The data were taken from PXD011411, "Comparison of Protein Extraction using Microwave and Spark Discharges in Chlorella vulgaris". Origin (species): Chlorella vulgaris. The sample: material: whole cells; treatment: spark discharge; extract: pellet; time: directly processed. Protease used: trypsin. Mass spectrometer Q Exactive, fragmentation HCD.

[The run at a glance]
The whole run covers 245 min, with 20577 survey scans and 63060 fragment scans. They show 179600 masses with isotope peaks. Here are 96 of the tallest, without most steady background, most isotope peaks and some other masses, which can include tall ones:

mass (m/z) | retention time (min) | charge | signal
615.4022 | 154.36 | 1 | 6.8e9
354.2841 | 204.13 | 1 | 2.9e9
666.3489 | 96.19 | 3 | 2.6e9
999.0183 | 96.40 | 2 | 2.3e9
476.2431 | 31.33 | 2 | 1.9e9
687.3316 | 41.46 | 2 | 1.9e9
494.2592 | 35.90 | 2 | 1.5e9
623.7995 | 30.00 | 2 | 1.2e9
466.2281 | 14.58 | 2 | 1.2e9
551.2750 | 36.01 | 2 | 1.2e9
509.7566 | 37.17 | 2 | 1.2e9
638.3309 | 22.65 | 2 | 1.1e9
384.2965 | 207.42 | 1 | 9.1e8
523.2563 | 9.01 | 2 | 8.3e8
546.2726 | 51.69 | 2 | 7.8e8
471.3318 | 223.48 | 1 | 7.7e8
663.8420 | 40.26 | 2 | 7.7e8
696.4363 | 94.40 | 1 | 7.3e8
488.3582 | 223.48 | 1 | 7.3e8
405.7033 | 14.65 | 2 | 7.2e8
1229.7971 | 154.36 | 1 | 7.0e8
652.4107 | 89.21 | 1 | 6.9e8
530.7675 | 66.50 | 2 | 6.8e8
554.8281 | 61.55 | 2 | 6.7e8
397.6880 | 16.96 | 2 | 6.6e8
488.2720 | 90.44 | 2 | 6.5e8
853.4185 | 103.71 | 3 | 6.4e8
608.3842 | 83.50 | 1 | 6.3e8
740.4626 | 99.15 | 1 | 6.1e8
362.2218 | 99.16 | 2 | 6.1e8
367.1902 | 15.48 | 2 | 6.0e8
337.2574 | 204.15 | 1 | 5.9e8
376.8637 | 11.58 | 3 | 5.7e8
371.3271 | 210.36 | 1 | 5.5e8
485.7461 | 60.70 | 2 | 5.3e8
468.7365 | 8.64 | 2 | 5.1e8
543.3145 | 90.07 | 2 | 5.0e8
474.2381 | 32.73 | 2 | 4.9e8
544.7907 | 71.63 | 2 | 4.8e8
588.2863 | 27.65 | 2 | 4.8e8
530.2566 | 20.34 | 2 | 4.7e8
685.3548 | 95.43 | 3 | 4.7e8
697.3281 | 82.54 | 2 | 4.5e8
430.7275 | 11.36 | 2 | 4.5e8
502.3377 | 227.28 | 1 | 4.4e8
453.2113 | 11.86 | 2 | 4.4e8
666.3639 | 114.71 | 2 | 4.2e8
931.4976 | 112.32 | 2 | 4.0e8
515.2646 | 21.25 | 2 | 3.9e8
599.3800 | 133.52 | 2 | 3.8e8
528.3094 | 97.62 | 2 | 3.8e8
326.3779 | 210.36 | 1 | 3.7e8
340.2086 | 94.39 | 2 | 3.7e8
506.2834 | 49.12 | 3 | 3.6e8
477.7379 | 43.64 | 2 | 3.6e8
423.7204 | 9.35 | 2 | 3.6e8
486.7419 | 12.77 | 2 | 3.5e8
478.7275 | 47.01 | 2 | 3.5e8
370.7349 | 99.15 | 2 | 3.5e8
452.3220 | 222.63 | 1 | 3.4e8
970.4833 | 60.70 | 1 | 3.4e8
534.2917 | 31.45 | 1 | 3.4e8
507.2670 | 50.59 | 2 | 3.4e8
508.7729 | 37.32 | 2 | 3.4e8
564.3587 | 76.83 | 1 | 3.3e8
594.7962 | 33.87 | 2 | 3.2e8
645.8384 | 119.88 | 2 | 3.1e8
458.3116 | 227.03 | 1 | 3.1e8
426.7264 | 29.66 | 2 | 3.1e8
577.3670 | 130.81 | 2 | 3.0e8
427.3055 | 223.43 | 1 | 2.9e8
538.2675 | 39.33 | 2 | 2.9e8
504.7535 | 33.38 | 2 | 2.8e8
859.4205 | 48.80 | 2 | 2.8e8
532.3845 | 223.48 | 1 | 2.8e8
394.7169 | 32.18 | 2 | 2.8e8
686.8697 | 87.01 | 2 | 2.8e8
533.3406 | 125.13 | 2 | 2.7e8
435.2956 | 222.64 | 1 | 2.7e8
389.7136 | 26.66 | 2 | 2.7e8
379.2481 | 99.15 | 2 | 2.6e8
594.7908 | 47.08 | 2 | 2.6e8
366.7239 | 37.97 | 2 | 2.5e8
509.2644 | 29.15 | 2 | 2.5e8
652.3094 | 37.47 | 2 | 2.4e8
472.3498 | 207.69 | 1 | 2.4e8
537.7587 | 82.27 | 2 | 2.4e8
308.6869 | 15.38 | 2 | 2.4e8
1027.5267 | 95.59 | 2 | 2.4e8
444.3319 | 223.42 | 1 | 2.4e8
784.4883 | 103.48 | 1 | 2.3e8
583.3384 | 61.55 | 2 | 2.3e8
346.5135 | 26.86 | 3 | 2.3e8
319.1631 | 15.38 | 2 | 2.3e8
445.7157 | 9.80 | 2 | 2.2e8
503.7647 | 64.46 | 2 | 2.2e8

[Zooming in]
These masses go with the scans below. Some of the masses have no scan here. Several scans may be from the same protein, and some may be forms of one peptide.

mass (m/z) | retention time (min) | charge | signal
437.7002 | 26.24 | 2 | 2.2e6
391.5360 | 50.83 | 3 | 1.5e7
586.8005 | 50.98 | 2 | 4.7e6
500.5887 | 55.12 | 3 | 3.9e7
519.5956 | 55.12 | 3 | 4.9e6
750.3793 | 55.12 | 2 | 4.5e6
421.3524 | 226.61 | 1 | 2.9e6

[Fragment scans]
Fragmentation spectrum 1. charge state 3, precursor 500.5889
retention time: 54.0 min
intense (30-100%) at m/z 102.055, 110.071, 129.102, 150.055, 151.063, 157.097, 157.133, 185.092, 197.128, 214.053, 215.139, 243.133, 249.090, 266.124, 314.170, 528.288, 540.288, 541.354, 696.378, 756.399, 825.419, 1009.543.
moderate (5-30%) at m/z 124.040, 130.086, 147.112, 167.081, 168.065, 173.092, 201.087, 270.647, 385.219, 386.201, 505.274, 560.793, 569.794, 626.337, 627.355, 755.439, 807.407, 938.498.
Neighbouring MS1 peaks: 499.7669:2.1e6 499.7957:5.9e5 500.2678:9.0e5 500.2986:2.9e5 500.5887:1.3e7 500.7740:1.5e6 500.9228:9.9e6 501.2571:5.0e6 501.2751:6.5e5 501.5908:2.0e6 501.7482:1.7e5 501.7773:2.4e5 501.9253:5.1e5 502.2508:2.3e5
Peptide: TM[Oxidation]LEAIEGVHQQK (confidence 99%)
From: Uncharacterized protein (D9Q98_003956, A0A9D4YXY1)
Assigned peaks:
m/z 102.06: immonium E
m/z 110.07: immonium H
m/z 129.10: y1-H2O
m/z 130.09: y1-NH3
m/z 147.11: y1
m/z 185.09: b2-CH4SO
m/z 249.09: b2
m/z 270.65: y4^2
m/z 314.17: LEA internal
m/z 385.22: y3-H2O
m/z 386.20: y3-NH3
m/z 505.27: y9^2
m/z 540.29: y4
m/z 560.79: y10-H2O^2
m/z 569.79: y10^2
m/z 626.34: y11^2
m/z 696.38: y6
m/z 807.41: y7-H2O
m/z 825.42: y7
m/z 938.50: y8
m/z 1009.54: y9

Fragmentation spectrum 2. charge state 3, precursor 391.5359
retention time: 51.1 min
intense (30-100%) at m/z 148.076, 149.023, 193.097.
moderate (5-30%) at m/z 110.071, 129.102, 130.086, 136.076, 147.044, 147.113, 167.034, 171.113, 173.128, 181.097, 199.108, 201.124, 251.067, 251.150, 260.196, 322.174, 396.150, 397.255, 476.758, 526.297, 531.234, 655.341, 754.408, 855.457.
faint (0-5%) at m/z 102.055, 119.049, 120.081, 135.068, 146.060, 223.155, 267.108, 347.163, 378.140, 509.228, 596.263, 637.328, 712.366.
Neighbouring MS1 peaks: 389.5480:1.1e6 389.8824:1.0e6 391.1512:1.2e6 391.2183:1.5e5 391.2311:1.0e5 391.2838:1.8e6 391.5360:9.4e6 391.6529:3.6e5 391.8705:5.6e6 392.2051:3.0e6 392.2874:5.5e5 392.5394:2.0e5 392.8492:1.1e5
Peptide: [Carbamidomethyl]-YPTVEEHLK (confidence 85%) or none of these (confidence 15%)
From: Uncharacterized protein (D9Q98_003956, A0A9D4YXY1)
Assigned peaks:
m/z 102.06: immonium E
m/z 110.07: immonium H
m/z 129.10: y1-H2O
m/z 130.09: y1-NH3
m/z 136.08: immonium Y
m/z 147.11: y1
m/z 171.11: PT-CO internal
m/z 173.13: TV-CO internal
m/z 181.10: PT-H2O internal
m/z 193.10: a1
m/z 199.11: PT internal
m/z 201.12: TV internal
m/z 223.16: HL-CO internal
m/z 251.15: HL internal
m/z 260.20: y2
m/z 267.11: EH internal
m/z 378.14: EEH-H2O internal
m/z 396.15: EEH internal
m/z 397.26: y3
m/z 476.76: y8^2
m/z 526.30: y4
m/z 637.33: y5-H2O
m/z 655.34: y5
m/z 754.41: y6
m/z 855.46: y7

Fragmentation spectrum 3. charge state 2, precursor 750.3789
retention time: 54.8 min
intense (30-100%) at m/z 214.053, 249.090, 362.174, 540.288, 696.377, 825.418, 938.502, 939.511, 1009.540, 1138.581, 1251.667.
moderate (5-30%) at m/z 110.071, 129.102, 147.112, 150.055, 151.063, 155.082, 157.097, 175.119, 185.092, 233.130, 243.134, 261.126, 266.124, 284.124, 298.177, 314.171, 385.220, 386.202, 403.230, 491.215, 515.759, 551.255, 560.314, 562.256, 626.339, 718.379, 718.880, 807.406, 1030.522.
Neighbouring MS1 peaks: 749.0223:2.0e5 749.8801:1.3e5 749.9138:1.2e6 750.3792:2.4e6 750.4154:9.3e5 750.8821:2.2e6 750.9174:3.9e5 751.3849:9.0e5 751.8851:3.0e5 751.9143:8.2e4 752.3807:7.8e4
Same neutral mass as scan 1, at another charge. Shared peaks include that scan's b2, y1, y4, y6, y7, y8, y9 and y11^2.
Peptide: TM[Oxidation]LEAIEGVHQQK (confidence 99%)
From: Uncharacterized protein (D9Q98_003956, A0A9D4YXY1)
Assigned peaks:
m/z 110.07: immonium H
m/z 129.10: y1-H2O
m/z 147.11: y1
m/z 157.10: GV internal
m/z 185.09: b2-CH4SO
m/z 233.13: M[Oxidation]L-CO internal
m/z 243.13: LE internal
m/z 249.09: b2
m/z 261.13: M[Oxidation]L internal
m/z 266.12: HQ internal
m/z 298.18: b3-CH4SO
m/z 314.17: LEA internal
m/z 362.17: b3
m/z 385.22: y3-H2O
m/z 386.20: y3-NH3
m/z 403.23: y3
m/z 491.22: b4
m/z 540.29: y4
m/z 562.26: b5
m/z 626.34: y11^2
m/z 696.38: y6
m/z 718.38: parent-CH4SO^2
m/z 718.88: parent-CH4SO^2 M+1
m/z 807.41: y7-H2O
m/z 825.42: y7
m/z 938.50: y8
m/z 1009.54: y9
m/z 1138.58: y10
m/z 1251.67: y11

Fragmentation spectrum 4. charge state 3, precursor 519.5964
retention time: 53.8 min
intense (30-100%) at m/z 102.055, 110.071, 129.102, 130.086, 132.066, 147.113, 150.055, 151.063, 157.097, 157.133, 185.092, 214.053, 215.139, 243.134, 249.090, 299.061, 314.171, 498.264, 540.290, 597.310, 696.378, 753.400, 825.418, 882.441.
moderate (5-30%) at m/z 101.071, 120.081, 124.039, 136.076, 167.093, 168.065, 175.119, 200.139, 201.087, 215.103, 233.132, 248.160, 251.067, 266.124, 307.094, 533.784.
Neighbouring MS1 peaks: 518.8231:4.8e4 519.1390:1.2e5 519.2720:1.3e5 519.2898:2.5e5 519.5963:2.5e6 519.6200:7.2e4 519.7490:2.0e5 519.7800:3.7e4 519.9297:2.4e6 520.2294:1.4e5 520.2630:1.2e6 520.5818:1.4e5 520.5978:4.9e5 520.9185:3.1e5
Against scan 1, the neutral mass is about 57.02 Da heavier. Shared peaks include that scan's b2 and y1. Moved by the same mass, divided by the ion's charge: that scan's y4 to 597.31, y6 to 753.40, y7 to 882.44, y9^2 to 533.78.
Peptide: TM[Oxidation]LEAIEGVH[Carbamidomethyl]QQK (confidence 65%) or none of these (confidence 35%)
From: Uncharacterized protein (D9Q98_003956, A0A9D4YXY1), if the peptide is right
Assigned peaks:
m/z 101.07: immonium Q
m/z 102.06: immonium E
m/z 110.07: immonium H
m/z 129.10: y1-H2O
m/z 130.09: y1-NH3
m/z 147.11: y1
m/z 185.09: b2-CH4SO
m/z 249.09: b2
m/z 314.17: LEA internal
m/z 498.26: y8^2
m/z 533.78: y9^2
m/z 597.31: y4
m/z 696.38: y5
m/z 753.40: y6
m/z 882.44: y7

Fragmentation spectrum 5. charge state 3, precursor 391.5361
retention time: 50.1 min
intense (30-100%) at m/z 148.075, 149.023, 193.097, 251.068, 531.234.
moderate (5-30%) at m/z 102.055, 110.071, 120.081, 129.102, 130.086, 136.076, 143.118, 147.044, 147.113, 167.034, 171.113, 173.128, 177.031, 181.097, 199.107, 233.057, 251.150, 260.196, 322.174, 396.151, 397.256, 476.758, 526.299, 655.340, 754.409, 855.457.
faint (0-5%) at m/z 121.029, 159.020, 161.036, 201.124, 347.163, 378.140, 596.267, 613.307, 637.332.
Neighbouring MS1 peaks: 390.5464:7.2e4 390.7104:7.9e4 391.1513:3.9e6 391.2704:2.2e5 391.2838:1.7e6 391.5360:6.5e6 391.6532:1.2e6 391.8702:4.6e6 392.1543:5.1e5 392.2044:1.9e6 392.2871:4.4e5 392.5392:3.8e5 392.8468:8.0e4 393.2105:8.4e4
Same precursor as scan 2. Shared peaks include that scan's y1, y2, y3, y4, y5, y6, y7 and y8^2.
Peptide: [Carbamidomethyl]-YPTVEEHLK (confidence 85%) or none of these (confidence 15%)
From: Uncharacterized protein (D9Q98_003956, A0A9D4YXY1)
Assigned peaks:
m/z 102.06: immonium E
m/z 110.07: immonium H
m/z 129.10: y1-H2O
m/z 130.09: y1-NH3
m/z 136.08: immonium Y
m/z 147.11: y1
m/z 193.10: a1
m/z 260.20: y2
m/z 378.14: EEH-H2O internal
m/z 396.15: EEH internal
m/z 397.26: y3
m/z 476.76: y8^2
m/z 526.30: y4
m/z 637.33: y5-H2O
m/z 655.34: y5
m/z 754.41: y6
m/z 855.46: y7

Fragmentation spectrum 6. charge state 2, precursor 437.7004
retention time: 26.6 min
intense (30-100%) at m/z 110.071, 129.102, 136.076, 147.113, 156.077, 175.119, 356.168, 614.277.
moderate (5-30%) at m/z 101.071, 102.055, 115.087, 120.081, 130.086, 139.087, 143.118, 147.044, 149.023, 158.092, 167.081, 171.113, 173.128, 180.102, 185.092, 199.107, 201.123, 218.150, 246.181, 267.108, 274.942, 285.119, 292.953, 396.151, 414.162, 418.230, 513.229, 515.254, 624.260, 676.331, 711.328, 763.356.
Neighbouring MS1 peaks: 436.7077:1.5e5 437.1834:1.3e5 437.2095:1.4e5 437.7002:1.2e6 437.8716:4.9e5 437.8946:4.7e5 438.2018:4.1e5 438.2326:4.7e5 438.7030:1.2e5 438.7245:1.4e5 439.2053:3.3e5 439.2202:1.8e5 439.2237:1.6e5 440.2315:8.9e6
Peptide: YPTVEEH (confidence 99%)
From: Uncharacterized protein (D9Q98_003956, A0A9D4YXY1)
Assigned peaks:
m/z 102.06: immonium E
m/z 110.07: immonium H
m/z 136.08: immonium Y
m/z 156.08: y1
m/z 171.11: PT-CO internal
m/z 173.13: TV-CO internal
m/z 199.11: PT internal
m/z 201.12: TV internal
m/z 267.11: y2-H2O
m/z 285.12: y2
m/z 356.17: y6^2
m/z 396.15: y3-H2O
m/z 414.16: y3
m/z 513.23: y4
m/z 614.28: y5
m/z 711.33: y6

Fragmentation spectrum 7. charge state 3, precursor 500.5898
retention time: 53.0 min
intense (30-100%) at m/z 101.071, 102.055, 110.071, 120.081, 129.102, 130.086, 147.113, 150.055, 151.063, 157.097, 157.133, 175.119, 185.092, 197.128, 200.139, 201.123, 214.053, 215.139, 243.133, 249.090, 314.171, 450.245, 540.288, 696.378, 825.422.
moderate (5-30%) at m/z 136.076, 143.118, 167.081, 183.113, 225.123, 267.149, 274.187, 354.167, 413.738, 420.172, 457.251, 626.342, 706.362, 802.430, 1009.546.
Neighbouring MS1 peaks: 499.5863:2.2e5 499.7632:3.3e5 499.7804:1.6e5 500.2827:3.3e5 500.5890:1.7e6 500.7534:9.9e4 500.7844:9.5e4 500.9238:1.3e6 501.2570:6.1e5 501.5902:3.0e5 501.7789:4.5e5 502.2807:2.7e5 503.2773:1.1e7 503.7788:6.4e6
The same precursor as scan 1. Recurring here: scan 1's b2, y1, y4, y6, y7, y9 and y11^2.
Peptide: TM[Oxidation]LEAIEGVHQQK (confidence 99%)
From: Uncharacterized protein (D9Q98_003956, A0A9D4YXY1)
Assigned peaks:
m/z 101.07: immonium Q
m/z 102.06: immonium E
m/z 110.07: immonium H
m/z 129.10: y1-H2O
m/z 130.09: y1-NH3
m/z 147.11: y1
m/z 185.09: b2-CH4SO
m/z 249.09: b2
m/z 314.17: LEA internal
m/z 540.29: y4
m/z 626.34: y11^2
m/z 696.38: y6
m/z 825.42: y7
m/z 1009.55: y9

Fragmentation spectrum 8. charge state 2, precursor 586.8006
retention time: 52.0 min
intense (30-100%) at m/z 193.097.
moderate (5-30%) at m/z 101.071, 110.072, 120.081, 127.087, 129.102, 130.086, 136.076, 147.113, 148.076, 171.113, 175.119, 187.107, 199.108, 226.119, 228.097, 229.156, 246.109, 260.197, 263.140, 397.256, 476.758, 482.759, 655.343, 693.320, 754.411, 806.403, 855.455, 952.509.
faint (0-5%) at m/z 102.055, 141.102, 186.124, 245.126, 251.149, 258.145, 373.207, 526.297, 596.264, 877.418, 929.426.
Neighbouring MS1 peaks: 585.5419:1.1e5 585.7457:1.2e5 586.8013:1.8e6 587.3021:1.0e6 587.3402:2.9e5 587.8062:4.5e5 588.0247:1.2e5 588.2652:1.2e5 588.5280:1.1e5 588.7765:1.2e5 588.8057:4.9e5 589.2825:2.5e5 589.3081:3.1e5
Same neutral mass as scan 5, at another charge, but 2 min later. The peaks in common include that scan's y1, y2, y3, y4, y5, y6, y7 and y8^2.
Peptide: [Carbamidomethyl]-YPTVEEHLK (confidence 85%) or none of these (confidence 15%)
From: Uncharacterized protein (D9Q98_003956, A0A9D4YXY1)
Assigned peaks:
m/z 102.06: immonium E
m/z 110.07: immonium H
m/z 129.10: y1-H2O
m/z 130.09: y1-NH3
m/z 136.08: immonium Y
m/z 147.11: y1
m/z 171.11: PT-CO internal
m/z 193.10: a1
m/z 199.11: PT internal
m/z 251.15: HL internal
m/z 260.20: y2
m/z 397.26: y3
m/z 476.76: y8^2
m/z 526.30: y4
m/z 655.34: y5
m/z 693.32: PTVEEH internal
m/z 754.41: y6
m/z 855.46: y7
m/z 952.51: y8

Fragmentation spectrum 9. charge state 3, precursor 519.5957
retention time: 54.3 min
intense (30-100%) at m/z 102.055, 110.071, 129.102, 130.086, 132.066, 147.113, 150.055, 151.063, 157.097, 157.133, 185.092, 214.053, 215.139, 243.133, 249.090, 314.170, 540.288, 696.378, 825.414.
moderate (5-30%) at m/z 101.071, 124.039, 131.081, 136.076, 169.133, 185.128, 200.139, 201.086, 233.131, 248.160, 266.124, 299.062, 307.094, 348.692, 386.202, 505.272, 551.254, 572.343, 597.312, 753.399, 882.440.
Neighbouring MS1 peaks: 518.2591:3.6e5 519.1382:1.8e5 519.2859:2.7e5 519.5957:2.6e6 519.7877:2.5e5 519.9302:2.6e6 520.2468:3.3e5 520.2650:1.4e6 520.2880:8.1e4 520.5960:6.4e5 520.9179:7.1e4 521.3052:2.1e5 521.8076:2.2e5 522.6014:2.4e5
Peptide: unknown

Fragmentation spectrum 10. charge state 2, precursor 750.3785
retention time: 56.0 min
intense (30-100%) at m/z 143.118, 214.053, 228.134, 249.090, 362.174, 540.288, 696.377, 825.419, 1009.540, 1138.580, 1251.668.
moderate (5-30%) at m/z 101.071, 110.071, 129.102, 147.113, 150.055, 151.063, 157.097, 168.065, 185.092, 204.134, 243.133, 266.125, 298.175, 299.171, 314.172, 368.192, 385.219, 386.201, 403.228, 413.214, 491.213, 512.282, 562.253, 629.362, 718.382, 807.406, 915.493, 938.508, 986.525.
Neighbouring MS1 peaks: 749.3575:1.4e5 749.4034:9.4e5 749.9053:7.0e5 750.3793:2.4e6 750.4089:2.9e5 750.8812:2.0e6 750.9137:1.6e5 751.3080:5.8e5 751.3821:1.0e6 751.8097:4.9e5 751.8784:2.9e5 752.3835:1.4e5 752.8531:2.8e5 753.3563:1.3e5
The same precursor as scan 3. Shared peaks include that scan's y3, y4, y6, y7, y8, y9, y10 and y11.
Peptide: TM[Oxidation]LEAIEGVHQQK (confidence 99%)
From: Uncharacterized protein (D9Q98_003956, A0A9D4YXY1)
Assigned peaks:
m/z 101.07: immonium Q
m/z 110.07: immonium H
m/z 129.10: y1-H2O
m/z 147.11: y1
m/z 157.10: GV internal
m/z 185.09: b2-CH4SO
m/z 243.13: LE internal
m/z 249.09: b2
m/z 266.13: HQ internal
m/z 298.18: b3-CH4SO
m/z 314.17: LEA internal
m/z 362.17: b3
m/z 385.22: y3-H2O
m/z 386.20: y3-NH3
m/z 403.23: y3
m/z 413.21: y7^2
m/z 491.21: b4
m/z 540.29: y4
m/z 562.25: b5
m/z 696.38: y6
m/z 718.38: parent-CH4SO^2
m/z 807.41: y7-H2O
m/z 825.42: y7
m/z 938.51: y8
m/z 1009.54: y9
m/z 1138.58: y10
m/z 1251.67: y11

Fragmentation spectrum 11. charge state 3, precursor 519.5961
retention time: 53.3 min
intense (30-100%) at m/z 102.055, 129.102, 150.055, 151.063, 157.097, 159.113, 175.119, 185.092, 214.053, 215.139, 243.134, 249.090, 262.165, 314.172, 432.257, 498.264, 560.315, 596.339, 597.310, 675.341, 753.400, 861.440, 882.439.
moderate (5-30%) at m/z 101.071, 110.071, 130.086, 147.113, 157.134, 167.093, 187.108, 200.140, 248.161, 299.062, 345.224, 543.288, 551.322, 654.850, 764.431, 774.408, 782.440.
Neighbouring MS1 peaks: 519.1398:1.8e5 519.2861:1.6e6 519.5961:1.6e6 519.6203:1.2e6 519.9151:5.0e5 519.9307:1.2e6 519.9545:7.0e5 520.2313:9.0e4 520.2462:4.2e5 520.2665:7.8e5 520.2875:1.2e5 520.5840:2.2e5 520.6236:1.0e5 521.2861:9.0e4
Against scan 7, this peptide measures about 57.02 Da heavier. Recurring here: scan 7's b2 and y1. Shifted by that mass, divided by the ion's charge: scan 7's y4 to 597.31, y6 to 753.40, y7 to 882.44, y11^2 to 654.85.
Peptide: TM[Oxidation]LEAIEGVH[Carbamidomethyl]QQK (confidence 70%) or none of these (confidence 30%)
From: Uncharacterized protein (D9Q98_003956, A0A9D4YXY1), if the peptide is right
Assigned peaks:
m/z 101.07: immonium Q
m/z 102.06: immonium E
m/z 110.07: immonium H
m/z 129.10: y1-H2O
m/z 130.09: y1-NH3
m/z 147.11: y1
m/z 185.09: b2-CH4SO
m/z 249.09: b2
m/z 314.17: LEA internal
m/z 498.26: y8^2
m/z 597.31: y4
m/z 654.85: y11^2
m/z 675.34: b6
m/z 753.40: y6
m/z 882.44: y7

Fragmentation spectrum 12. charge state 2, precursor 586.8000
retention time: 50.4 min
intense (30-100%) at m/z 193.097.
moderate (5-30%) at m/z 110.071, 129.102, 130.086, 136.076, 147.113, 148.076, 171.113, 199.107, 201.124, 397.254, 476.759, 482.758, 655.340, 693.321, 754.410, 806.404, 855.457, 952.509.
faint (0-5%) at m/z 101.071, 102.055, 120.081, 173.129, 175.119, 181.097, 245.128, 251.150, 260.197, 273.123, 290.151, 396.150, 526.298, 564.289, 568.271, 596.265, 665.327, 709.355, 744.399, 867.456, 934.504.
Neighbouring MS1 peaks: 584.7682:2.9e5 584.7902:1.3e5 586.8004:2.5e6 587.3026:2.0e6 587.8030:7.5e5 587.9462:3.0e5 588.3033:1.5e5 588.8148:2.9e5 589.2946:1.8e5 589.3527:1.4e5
The same neutral mass as scan 2, in a different charge state. Recurring here: that scan's y1, y2, y3, y4, y5, y6, y7 and y8^2.
Peptide: [Carbamidomethyl]-YPTVEEHLK (confidence 85%) or none of these (confidence 15%)
From: Uncharacterized protein (D9Q98_003956, A0A9D4YXY1)
Assigned peaks:
m/z 102.06: immonium E
m/z 110.07: immonium H
m/z 129.10: y1-H2O
m/z 130.09: y1-NH3
m/z 136.08: immonium Y
m/z 147.11: y1
m/z 171.11: PT-CO internal
m/z 173.13: TV-CO internal
m/z 181.10: PT-H2O internal
m/z 193.10: a1
m/z 199.11: PT internal
m/z 201.12: TV internal
m/z 251.15: HL internal
m/z 260.20: y2
m/z 290.15: a2
m/z 396.15: EEH internal
m/z 397.25: y3
m/z 476.76: y8^2
m/z 526.30: y4
m/z 655.34: y5
m/z 693.32: PTVEEH internal
m/z 754.41: y6
m/z 855.46: y7
m/z 934.50: y8-H2O
m/z 952.51: y8

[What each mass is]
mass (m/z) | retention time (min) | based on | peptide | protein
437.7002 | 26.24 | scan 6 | YPTVEEH | Uncharacterized protein (A0A9D4YXY1)
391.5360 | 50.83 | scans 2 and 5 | [Carbamidomethyl]-YPTVEEHLK | Uncharacterized protein (A0A9D4YXY1)
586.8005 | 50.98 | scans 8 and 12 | [Carbamidomethyl]-YPTVEEHLK | Uncharacterized protein (A0A9D4YXY1)
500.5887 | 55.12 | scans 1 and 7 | TM[Oxidation]LEAIEGVHQQK | Uncharacterized protein (A0A9D4YXY1)
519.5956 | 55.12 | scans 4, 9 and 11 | TM[Oxidation]LEAIEGVH[Carbamidomethyl]QQK (uncertain) | Uncharacterized protein (A0A9D4YXY1), if the peptide is right
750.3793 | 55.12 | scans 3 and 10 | TM[Oxidation]LEAIEGVHQQK | Uncharacterized protein (A0A9D4YXY1)
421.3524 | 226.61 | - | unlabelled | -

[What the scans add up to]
- Scans 1, 2, 3, 5, 6, 7, 8, 10 and 12: 3 peptides of Uncharacterized protein (D9Q98_003956, A0A9D4YXY1). These scans cover residues 97-105 and 109-121 of its 138 residues. Scans 4 and 11 may belong here too.